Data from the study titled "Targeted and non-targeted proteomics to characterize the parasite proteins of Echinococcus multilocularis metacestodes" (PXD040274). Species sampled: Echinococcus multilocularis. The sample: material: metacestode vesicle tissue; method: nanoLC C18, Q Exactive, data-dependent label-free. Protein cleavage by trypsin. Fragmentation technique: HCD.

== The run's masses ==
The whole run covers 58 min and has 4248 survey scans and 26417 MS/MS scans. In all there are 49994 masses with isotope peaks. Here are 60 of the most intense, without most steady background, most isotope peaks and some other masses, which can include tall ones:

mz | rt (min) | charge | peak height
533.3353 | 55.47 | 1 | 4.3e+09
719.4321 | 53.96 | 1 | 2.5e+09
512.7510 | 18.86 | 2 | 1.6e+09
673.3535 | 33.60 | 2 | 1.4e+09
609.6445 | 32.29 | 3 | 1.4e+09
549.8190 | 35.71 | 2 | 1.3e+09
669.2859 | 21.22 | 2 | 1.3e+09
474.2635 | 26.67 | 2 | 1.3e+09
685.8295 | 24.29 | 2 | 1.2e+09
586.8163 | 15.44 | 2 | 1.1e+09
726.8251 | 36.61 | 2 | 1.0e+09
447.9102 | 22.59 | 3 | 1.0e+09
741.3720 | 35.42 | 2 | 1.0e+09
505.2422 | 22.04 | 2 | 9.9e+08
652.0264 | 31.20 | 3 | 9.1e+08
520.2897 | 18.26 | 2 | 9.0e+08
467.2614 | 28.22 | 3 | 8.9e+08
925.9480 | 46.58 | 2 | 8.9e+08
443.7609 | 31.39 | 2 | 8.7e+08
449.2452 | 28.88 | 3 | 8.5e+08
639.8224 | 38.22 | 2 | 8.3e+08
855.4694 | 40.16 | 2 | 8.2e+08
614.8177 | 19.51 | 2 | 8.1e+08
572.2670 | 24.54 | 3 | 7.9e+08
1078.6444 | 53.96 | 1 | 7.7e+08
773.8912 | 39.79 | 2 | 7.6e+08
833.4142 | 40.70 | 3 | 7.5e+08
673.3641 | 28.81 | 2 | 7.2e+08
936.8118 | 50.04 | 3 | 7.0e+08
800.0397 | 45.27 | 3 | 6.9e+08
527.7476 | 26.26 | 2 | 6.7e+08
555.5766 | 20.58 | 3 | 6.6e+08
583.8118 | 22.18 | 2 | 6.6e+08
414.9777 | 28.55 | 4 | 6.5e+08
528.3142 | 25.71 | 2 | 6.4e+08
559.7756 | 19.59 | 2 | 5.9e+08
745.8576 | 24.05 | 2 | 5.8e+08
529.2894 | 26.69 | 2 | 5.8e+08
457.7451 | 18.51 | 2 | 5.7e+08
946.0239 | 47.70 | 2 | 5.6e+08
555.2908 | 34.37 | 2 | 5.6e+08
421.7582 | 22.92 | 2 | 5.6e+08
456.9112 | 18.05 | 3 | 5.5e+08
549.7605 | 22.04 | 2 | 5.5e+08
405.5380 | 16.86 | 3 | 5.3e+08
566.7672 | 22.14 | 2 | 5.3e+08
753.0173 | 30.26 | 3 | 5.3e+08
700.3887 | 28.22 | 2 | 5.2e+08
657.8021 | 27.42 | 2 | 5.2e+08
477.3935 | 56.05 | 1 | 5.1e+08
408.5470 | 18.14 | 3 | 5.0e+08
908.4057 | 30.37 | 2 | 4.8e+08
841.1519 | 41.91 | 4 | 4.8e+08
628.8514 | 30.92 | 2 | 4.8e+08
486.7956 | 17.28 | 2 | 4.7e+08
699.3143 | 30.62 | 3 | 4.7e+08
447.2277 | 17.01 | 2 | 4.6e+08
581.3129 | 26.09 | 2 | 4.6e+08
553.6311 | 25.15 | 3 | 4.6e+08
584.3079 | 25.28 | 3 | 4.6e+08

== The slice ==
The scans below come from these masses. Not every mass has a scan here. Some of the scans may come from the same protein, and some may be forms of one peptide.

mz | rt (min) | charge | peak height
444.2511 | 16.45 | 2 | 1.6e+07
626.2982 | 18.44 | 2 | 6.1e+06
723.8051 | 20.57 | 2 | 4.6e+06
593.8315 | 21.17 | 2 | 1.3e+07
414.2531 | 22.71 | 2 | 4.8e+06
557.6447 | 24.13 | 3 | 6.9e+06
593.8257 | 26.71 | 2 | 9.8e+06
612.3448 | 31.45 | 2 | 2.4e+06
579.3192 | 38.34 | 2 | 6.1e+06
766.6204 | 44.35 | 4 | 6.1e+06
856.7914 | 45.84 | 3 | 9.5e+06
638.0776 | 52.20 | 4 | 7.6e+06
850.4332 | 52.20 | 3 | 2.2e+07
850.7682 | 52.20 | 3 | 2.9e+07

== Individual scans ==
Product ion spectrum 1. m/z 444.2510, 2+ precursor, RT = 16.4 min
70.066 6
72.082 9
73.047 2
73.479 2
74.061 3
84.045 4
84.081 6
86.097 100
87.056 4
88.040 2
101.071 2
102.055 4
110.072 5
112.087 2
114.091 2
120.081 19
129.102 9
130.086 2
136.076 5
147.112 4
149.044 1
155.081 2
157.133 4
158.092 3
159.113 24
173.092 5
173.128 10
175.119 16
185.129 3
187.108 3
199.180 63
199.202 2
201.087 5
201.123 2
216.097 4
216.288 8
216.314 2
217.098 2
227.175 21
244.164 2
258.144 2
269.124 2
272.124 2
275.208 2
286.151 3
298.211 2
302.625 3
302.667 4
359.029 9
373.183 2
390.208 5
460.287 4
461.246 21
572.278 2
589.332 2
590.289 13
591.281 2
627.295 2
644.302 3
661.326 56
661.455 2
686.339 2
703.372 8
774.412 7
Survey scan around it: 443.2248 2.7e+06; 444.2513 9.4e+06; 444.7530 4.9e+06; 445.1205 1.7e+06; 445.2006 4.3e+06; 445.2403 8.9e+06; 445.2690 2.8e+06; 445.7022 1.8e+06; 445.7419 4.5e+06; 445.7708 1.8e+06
Fragment matches: immonium E-H2O at 84.05 | immonium L/I at 86.10 | immonium Q at 101.07 | immonium E at 102.06 | immonium R-NH3 at 112.09 | internal-LA-CO at 157.13 | y(1)-NH3 at 158.09 | internal-AE-CO at 173.09 | y(1) at 175.12 | internal-LA at 185.13 | a(2) at 199.18 | internal-AE at 201.09 | internal-SQ at 216.10 | b(2) at 227.18 | internal-AEA at 272.12 | y(2)-NH3 at 286.15 | b(3) at 298.21 | y(3)-NH3 at 373.18 | y(3) at 390.21 | y(4) at 461.25 | y(5)-H2O at 572.28 | y(5) at 590.29 | y(6)-NH3 at 644.30 | y(6) at 661.33 | y(7) at 774.41
First choice: LLAEASQR [very high]

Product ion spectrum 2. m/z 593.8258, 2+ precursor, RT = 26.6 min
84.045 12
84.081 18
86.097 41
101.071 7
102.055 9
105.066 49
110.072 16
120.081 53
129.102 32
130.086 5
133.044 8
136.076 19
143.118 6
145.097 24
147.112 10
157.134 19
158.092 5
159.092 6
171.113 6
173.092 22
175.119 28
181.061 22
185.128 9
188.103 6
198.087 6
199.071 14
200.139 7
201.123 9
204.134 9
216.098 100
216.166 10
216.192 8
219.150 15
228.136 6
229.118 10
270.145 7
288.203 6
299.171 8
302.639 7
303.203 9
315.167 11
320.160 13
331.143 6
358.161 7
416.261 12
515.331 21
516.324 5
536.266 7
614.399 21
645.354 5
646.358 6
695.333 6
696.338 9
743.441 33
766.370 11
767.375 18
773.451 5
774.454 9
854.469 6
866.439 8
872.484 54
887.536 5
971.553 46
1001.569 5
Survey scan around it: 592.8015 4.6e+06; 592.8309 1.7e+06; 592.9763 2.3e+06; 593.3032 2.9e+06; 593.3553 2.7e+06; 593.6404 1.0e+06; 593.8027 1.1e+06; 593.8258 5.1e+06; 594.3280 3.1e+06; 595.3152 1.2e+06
Fragment matches: immonium E-H2O at 84.05 | immonium L/I at 86.10 | immonium Q at 101.07 | immonium E at 102.06 | y(1)-NH3 at 158.09 | y(1) at 175.12 | a(2) at 188.10 | b(2)-H2O at 198.09 | b(2)-NH3 at 199.07 | internal-QV-CO at 200.14 | internal-VE-CO at 201.12 | b(2) at 216.10 | internal-QV at 228.14 | internal-VE at 229.12 | y(2) at 288.20 | b(3) at 315.17 | internal-VEE at 358.16 | y(3) at 416.26 | y(4) at 515.33 | y(5) at 614.40 | y(6) at 743.44 | y(7)-H2O at 854.47 | y(7) at 872.48 | y(8) at 971.55
First choice: SQVEEVVQLR [very high]
Further peaks fit a co-eluting peptide: TAFVAGYGDVGK [z=2] - y(1) at 147.11 | b(2) at 173.09 | y(2) at 204.13 | y(3) at 303.20 | b(3) at 320.16 | y(7) at 695.33 | y(8) at 766.37 | b(8) at 767.38

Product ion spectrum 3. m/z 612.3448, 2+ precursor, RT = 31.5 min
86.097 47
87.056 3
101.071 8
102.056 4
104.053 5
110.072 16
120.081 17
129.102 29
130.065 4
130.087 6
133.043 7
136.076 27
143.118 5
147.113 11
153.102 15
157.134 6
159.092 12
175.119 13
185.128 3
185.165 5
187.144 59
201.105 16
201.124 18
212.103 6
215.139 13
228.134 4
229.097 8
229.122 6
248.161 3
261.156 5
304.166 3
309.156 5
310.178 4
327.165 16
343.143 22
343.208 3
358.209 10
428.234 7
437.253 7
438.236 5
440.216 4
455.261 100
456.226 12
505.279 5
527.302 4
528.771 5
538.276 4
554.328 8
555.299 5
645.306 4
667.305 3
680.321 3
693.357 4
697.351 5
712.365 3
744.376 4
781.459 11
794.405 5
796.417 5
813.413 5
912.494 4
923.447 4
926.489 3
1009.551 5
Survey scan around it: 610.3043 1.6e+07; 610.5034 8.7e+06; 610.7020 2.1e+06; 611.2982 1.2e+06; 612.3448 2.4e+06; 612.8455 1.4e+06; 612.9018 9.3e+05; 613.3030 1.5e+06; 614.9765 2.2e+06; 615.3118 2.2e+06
Fragment matches: immonium L/I at 86.10 | immonium N at 87.06 | immonium M at 104.05 | y(1)-H2O at 129.10 | y(1)-NH3 at 130.09 | y(1) at 147.11 | a(2) at 187.14 | internal-PN at 212.10 | b(2) at 215.14 | internal-NL at 228.13 | y(2) at 261.16 | internal-PPN at 309.16 | internal-PMN at 343.14 | y(3) at 358.21 | y(4)-H2O at 437.25 | y(4)-NH3 at 438.24 | y(4) at 455.26 | internal-LPMN at 456.23 | y(9) 2+ at 505.28 | y(5) at 554.33 | internal-PMNLV at 555.30 | y(7) at 781.46 | y(8) at 912.49 | y(9) at 1009.55
First choice: TLPMNLVPPNK [very high]
Further peaks fit a co-eluting peptide: DLKPENVLLTEEGHIK [z=3] - b(6) at 697.35 | y(6) at 712.37 | b(7) at 796.42 | y(7) at 813.41 | y(8) at 926.49

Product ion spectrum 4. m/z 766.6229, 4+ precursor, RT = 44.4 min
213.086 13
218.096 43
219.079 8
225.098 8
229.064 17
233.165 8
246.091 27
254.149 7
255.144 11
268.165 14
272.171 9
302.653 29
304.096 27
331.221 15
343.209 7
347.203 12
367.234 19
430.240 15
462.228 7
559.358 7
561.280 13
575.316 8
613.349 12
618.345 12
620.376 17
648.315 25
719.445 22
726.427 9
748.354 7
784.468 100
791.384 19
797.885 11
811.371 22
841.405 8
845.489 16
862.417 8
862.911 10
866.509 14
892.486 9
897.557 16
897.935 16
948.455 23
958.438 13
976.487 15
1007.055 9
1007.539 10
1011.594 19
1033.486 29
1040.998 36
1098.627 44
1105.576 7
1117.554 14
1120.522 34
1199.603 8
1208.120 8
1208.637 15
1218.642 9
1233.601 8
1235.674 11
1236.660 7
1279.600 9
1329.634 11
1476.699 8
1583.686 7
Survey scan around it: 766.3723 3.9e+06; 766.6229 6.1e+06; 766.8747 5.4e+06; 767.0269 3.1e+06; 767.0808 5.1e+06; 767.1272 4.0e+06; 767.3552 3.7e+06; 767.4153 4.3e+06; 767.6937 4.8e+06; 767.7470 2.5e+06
Fragment matches: a(2) at 218.10 | b(2)-NH3 at 229.06 | b(2) at 246.09 | internal-MDG at 304.10 | y(5) at 559.36 | y(11) 2+ at 618.35 | y(7) at 784.47 | y(8) at 897.56 | y(17) 2+ at 1007.06 | y(9) at 1011.59 | y(10) at 1098.63 | y(21)-NH3 2+ at 1199.60 | y(21) 2+ at 1208.12 | y(11) at 1235.67
First choice: NMDGMVTGEDVRDFFIHSNLPQTVLAR as its M+1 isotope [very low]

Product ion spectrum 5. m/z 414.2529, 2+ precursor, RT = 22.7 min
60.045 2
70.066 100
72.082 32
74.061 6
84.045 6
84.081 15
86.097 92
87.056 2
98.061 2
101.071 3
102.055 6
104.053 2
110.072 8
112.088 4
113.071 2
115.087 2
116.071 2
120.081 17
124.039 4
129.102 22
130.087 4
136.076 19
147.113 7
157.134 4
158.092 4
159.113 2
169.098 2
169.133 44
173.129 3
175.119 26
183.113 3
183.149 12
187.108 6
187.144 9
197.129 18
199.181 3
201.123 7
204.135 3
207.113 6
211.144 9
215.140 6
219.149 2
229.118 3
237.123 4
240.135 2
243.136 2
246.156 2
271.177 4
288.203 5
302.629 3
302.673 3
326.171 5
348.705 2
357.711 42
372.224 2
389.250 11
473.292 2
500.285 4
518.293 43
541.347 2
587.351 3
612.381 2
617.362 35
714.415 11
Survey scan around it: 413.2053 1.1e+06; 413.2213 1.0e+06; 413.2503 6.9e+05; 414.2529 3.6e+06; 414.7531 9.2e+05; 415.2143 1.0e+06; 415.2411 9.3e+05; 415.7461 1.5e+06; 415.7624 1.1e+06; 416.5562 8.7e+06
Fragment matches: immonium P at 70.07 | immonium V at 72.08 | immonium T at 74.06 | immonium E-H2O at 84.05 | immonium L/I at 86.10 | immonium E at 102.06 | immonium R-NH3 at 112.09 | y(1)-NH3 at 158.09 | internal-PV-CO at 169.13 | y(1) at 175.12 | a(2) at 183.15 | internal-TL-CO at 187.14 | internal-PV at 197.13 | internal-VE-CO at 201.12 | b(2) at 211.14 | internal-TL at 215.14 | internal-VE at 229.12 | y(2)-NH3 at 271.18 | y(2) at 288.20 | internal-PVE at 326.17 | y(6)-H2O 2+ at 348.71 | y(6) 2+ at 357.71 | y(3)-NH3 at 372.22 | y(3) at 389.25 | y(4)-H2O at 500.29 | y(4) at 518.29 | y(5) at 617.36 | y(6) at 714.42
First choice: LPVETLR [very high]

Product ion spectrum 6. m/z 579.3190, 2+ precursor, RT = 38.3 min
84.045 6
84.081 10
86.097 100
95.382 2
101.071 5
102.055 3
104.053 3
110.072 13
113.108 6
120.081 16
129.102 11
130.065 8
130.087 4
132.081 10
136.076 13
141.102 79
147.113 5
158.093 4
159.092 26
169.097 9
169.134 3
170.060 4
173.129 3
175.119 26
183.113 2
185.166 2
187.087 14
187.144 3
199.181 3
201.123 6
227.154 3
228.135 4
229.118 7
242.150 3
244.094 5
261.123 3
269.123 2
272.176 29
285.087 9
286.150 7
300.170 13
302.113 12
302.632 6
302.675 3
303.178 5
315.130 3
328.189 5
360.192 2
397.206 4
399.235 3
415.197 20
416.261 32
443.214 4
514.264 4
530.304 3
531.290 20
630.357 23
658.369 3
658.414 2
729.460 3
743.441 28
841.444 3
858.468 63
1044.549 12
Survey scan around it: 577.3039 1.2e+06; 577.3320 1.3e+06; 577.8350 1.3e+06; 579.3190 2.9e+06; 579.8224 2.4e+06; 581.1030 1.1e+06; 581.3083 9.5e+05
Fragment matches: immonium Q-NH3 at 84.05 | immonium L/I at 86.10 | immonium Q at 101.07 | y(1)-NH3 at 158.09 | immonium W at 159.09 | y(1) at 175.12 | internal-DL-CO at 201.12 | internal-DL at 229.12 | internal-LQ at 242.15 | a(2) at 272.18 | y(2)-NH3 at 286.15 | b(2) at 300.17 | internal-WD at 302.11 | y(2) at 303.18 | internal-DLV at 328.19 | y(3)-NH3 at 399.24 | b(3) at 415.20 | y(3) at 416.26 | internal-DLVD at 443.21 | y(4)-NH3 at 514.26 | y(4) at 531.29 | y(5) at 630.36 | y(6) at 743.44 | y(7)-NH3 at 841.44 | y(7) at 858.47 | y(8) at 1044.55
First choice: IWDLVDLQR [very high]

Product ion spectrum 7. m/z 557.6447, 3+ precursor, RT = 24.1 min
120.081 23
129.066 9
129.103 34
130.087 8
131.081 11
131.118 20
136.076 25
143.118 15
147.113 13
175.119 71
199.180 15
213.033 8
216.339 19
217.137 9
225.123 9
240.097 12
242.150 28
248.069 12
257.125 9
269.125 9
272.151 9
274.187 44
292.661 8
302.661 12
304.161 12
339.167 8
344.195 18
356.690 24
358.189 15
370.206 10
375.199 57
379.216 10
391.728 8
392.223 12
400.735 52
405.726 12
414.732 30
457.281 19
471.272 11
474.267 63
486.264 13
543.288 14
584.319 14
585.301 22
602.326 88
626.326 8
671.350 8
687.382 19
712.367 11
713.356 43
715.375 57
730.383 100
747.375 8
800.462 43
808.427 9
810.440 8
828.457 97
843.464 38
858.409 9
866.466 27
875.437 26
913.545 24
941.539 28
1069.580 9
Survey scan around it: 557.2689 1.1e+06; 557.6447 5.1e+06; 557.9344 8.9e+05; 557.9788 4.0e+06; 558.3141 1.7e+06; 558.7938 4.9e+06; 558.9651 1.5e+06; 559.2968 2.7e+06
Fragment matches: y(1) at 175.12 | internal-LQ at 242.15 | internal-QQ at 257.13 | y(5)-H2O 2+ at 292.66 | y(2) at 304.16 | y(6)-H2O 2+ at 356.69 | b(6) 2+ at 358.19 | internal-LQQ at 370.21 | y(3) at 375.20 | b(7)-H2O 2+ at 405.73 | b(7) 2+ at 414.73 | b(8) 2+ at 471.27 | y(4) at 474.27 | b(4) at 543.29 | y(5)-H2O at 584.32 | y(5)-NH3 at 585.30 | y(5) at 602.33 | b(5)-H2O at 626.33 | a(6) at 687.38 | y(6)-H2O at 712.37 | y(6)-NH3 at 713.36 | b(6) at 715.38 | y(6) at 730.38 | a(7) at 800.46 | b(7)-H2O at 810.44 | b(7) at 828.46 | y(7) at 843.46 | a(8) at 913.55 | b(8) at 941.54
First choice: KREETALLQQVAER [very high]

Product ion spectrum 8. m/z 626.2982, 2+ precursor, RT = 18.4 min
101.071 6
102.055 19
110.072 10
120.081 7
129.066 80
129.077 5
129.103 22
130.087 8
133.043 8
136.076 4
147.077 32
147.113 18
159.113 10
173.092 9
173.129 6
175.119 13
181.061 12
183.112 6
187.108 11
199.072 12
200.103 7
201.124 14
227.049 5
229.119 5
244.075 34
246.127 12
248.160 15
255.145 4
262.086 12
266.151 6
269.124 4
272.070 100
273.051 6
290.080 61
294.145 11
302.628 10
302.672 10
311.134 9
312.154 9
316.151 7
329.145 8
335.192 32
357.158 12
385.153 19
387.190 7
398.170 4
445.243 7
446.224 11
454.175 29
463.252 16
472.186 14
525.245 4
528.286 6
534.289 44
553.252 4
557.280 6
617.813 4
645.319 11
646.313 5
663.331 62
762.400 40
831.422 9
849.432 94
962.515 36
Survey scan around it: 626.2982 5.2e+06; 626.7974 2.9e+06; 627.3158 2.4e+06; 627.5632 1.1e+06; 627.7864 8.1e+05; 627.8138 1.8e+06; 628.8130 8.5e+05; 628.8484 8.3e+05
Fragment matches: immonium Q at 101.07 | a(1) at 102.06 | y(1)-H2O at 129.10 | y(1)-NH3 at 130.09 | immonium C(cam) at 133.04 | y(1) at 147.11 | internal-SV-CO at 159.11 | internal-LS-CO at 173.13 | internal-LS-H2O at 183.11 | internal-SV at 187.11 | internal-AQ at 200.10 | internal-LS at 201.12 | internal-VE at 229.12 | y(2) at 248.16 | a(2) at 262.09 | b(2)-H2O at 272.07 | b(2) at 290.08 | internal-EAQ-H2O at 311.13 | internal-SVE at 316.15 | internal-EAQ at 329.15 | y(3) at 335.19 | b(3)-H2O at 385.15 | internal-SVEA at 387.19 | y(4)-H2O at 445.24 | y(4)-NH3 at 446.22 | y(4) at 463.25 | b(4)-H2O at 472.19 | y(5) at 534.29 | y(6)-H2O at 645.32 | y(6) at 663.33 | y(7) at 762.40 | y(8)-H2O at 831.42 | y(8) at 849.43 | y(9) at 962.52
First choice: EC(cam)LSVEAQSTK [very high]

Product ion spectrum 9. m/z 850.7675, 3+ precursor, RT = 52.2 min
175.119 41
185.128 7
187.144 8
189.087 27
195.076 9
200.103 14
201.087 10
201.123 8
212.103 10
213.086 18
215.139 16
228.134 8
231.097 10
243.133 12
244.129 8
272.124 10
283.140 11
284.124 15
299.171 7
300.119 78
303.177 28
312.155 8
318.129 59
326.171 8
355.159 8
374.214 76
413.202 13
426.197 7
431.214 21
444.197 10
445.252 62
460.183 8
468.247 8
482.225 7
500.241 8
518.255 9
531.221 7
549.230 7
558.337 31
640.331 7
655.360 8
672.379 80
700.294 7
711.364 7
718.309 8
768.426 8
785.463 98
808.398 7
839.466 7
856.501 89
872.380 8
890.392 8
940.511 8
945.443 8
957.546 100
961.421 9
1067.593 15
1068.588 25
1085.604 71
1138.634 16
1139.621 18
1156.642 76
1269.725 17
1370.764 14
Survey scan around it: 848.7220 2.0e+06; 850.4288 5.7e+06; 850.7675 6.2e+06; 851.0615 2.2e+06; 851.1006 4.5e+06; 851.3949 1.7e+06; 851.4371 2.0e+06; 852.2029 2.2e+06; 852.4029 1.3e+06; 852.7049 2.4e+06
Fragment matches: y(1) at 175.12 | internal-LA at 185.13 | internal-TL-CO at 187.14 | b(2) at 189.09 | internal-AQ at 200.10 | internal-AE at 201.09 | internal-LS at 201.12 | internal-TE-H2O at 213.09 | internal-TL at 215.14 | internal-LN at 228.13 | internal-TE at 231.10 | internal-EL at 243.13 | internal-TAA at 244.13 | internal-AAE at 272.12 | internal-ALN at 299.17 | b(3)-H2O at 300.12 | y(2) at 303.18 | b(3) at 318.13 | y(3) at 374.21 | b(4)-H2O at 413.20 | b(4) at 431.21 | y(4) at 445.25 | y(5) at 558.34 | y(6) at 672.38 | b(7)-H2O at 718.31 | y(7) at 785.46 | y(8)-NH3 at 839.47 | y(8) at 856.50 | b(9)-H2O at 890.39 | y(9) at 957.55 | b(10)-H2O at 961.42 | y(10)-H2O at 1067.59 | y(10)-NH3 at 1068.59 | y(10) at 1085.60 | y(11)-H2O at 1138.63 | y(11)-NH3 at 1139.62 | y(11) at 1156.64 | y(12) at 1269.73 | y(13) at 1370.76
First choice: STELSSMTAAAETLAQTALNLAAQR as its M+1 isotope [very high]

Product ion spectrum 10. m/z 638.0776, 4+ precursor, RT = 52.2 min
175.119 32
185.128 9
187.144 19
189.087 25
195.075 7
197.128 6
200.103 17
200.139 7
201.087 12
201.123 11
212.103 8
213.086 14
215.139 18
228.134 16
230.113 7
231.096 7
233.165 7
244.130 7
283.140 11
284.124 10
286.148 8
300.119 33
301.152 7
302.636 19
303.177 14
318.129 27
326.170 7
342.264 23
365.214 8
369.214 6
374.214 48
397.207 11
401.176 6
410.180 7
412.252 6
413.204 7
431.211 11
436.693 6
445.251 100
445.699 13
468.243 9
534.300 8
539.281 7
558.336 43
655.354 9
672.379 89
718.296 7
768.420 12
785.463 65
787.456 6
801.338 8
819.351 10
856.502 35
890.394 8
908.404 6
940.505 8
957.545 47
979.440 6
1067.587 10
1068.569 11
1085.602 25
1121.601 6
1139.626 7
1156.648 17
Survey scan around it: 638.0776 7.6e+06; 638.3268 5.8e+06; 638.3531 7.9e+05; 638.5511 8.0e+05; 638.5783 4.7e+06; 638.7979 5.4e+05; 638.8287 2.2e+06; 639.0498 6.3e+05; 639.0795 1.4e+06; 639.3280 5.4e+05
Fragment matches: y(1) at 175.12 | internal-LA at 185.13 | internal-TL-CO at 187.14 | b(2) at 189.09 | internal-TL-H2O at 197.13 | internal-AQ at 200.10 | internal-LN-CO at 200.14 | internal-AE at 201.09 | internal-LS at 201.12 | internal-QT-H2O at 212.10 | internal-TE-H2O at 213.09 | internal-TL at 215.14 | internal-LN at 228.13 | internal-QT at 230.11 | internal-TE at 231.10 | internal-TAA at 244.13 | internal-AQT-H2O at 283.14 | y(2)-NH3 at 286.15 | b(3)-H2O at 300.12 | internal-AQT at 301.15 | y(2) at 303.18 | b(3) at 318.13 | y(3) at 374.21 | internal-ALNL at 412.25 | b(4)-H2O at 413.20 | b(4) at 431.21 | y(4) at 445.25 | y(10)-H2O 2+ at 534.30 | y(5) at 558.34 | y(6)-NH3 at 655.35 | y(6) at 672.38 | y(7) at 785.46 | b(8)-H2O at 819.35 | y(8) at 856.50 | b(9)-H2O at 890.39 | b(9) at 908.40 | y(9) at 957.55 | b(10) at 979.44 | y(10)-H2O at 1067.59 | y(10)-NH3 at 1068.57 | y(10) at 1085.60 | y(11)-NH3 at 1139.63 | y(11) at 1156.65
First choice: STELSSMTAAAETLAQTALNLAAQR [very high]

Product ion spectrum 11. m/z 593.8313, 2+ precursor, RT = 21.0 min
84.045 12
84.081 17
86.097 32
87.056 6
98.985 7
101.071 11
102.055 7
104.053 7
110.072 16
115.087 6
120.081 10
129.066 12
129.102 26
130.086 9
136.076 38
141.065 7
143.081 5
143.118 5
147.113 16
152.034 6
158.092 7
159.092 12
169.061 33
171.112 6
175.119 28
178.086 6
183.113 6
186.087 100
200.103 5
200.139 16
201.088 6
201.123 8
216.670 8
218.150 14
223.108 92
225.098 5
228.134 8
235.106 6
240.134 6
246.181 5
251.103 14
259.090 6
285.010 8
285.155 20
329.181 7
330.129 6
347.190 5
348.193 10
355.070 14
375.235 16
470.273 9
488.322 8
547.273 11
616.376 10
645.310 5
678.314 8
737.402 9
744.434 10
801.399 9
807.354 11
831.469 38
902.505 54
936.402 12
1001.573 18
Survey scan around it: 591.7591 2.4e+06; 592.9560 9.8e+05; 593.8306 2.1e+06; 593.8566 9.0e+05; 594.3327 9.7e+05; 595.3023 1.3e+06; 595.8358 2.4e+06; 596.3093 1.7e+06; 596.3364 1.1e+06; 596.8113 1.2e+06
Fragment matches: immonium Q-NH3 at 84.05 | immonium L/I at 86.10 | immonium Q at 101.07 | a(2) at 158.09 | b(2)-NH3 at 169.06 | y(1) at 175.12 | b(2) at 186.09 | b(3) at 285.16 | internal-QIS at 329.18 | y(3) at 375.24 | y(4) at 488.32 | y(5) at 616.38 | y(6) at 744.43 | y(7) at 831.47 | y(8) at 902.51 | y(9) at 1001.57
First choice: GQVASQQISIR [very high]

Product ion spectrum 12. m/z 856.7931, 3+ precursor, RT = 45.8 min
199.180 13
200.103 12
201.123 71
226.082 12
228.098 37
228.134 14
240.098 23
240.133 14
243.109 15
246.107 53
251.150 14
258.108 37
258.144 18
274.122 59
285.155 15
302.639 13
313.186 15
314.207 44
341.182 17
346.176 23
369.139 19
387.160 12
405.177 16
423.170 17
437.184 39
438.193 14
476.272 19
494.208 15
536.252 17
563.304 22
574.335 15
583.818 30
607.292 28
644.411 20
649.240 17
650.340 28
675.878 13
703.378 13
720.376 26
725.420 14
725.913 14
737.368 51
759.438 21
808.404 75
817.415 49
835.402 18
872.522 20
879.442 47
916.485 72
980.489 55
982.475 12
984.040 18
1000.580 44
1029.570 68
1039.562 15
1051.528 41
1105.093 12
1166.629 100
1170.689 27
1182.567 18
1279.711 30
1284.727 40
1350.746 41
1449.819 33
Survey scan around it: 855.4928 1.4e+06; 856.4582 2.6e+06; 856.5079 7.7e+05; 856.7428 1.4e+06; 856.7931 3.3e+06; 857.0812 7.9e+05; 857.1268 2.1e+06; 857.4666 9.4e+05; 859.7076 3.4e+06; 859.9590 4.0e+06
Fragment matches: b(3)-H2O at 228.10 | internal-GSL-H2O at 240.13 | b(3) at 246.11 | internal-GSL at 258.14 | internal-QIA at 313.19 | b(4)-H2O at 341.18 | internal-EQF at 405.18 | y(5) at 574.34 | y(10) 2+ at 583.82 | y(12) 2+ at 675.88 | y(6) at 703.38 | y(13) 2+ at 725.42 | y(7) at 817.42 | y(8) at 916.49 | y(17) 2+ at 984.04 | y(9) at 1029.57 | y(18)-NH3 2+ at 1039.56 | y(19) 2+ at 1105.09 | y(10) at 1166.63 | y(11) at 1279.71 | y(12) at 1350.75 | y(13) at 1449.82
First choice: TGSLNQEQFIVAIHLVNEQIASR as its M+1 isotope [very high]

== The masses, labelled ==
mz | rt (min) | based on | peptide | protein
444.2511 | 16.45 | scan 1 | LLAEASQR | Epidermal growth factor receptor substrate (A0A068Y125)
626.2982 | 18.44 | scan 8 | EC(cam)LSVEAQSTK | Epidermal growth factor receptor substrate (A0A068Y125)
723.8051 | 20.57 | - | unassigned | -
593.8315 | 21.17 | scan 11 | GQVASQQISIR | Epidermal growth factor receptor substrate (A0A068Y125)
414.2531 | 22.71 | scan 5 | LPVETLR | Epidermal growth factor receptor substrate (A0A068Y125)
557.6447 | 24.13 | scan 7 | KREETALLQQVAER | Epidermal growth factor receptor substrate (A0A068Y125)
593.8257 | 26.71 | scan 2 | SQVEEVVQLR | Epidermal growth factor receptor substrate (A0A068Y125)
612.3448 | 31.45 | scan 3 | TLPMNLVPPNK | Epidermal growth factor receptor substrate (A0A068Y125)
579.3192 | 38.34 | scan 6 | IWDLVDLQR | Epidermal growth factor receptor substrate (A0A068Y125)
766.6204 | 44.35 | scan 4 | NMDGMVTGEDVRDFFIHSNLPQTVLAR as its M+1 isotope (only a guess) | Epidermal growth factor receptor substrate (A0A068Y125), if the peptide is right
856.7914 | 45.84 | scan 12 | TGSLNQEQFIVAIHLVNEQIASR as its M+1 isotope | Epidermal growth factor receptor substrate (A0A068Y125)
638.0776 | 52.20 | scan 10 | STELSSMTAAAETLAQTALNLAAQR | Epidermal growth factor receptor substrate (A0A068Y125)
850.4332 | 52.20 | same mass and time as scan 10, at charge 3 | STELSSMTAAAETLAQTALNLAAQR | Epidermal growth factor receptor substrate (A0A068Y125)
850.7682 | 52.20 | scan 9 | STELSSMTAAAETLAQTALNLAAQR as its M+1 isotope | Epidermal growth factor receptor substrate (A0A068Y125)

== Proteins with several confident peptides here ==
- Scans 1, 2, 3, 5, 6, 7, 8, 9, 10, 11 and 12: 10 peptides of Epidermal growth factor receptor substrate (A0A068Y125). These scans cover residues 45-51, 89-99, 198-229, 273-316, 356-376 and 383-396 of its 749 residues. Scan 4 may belong here too.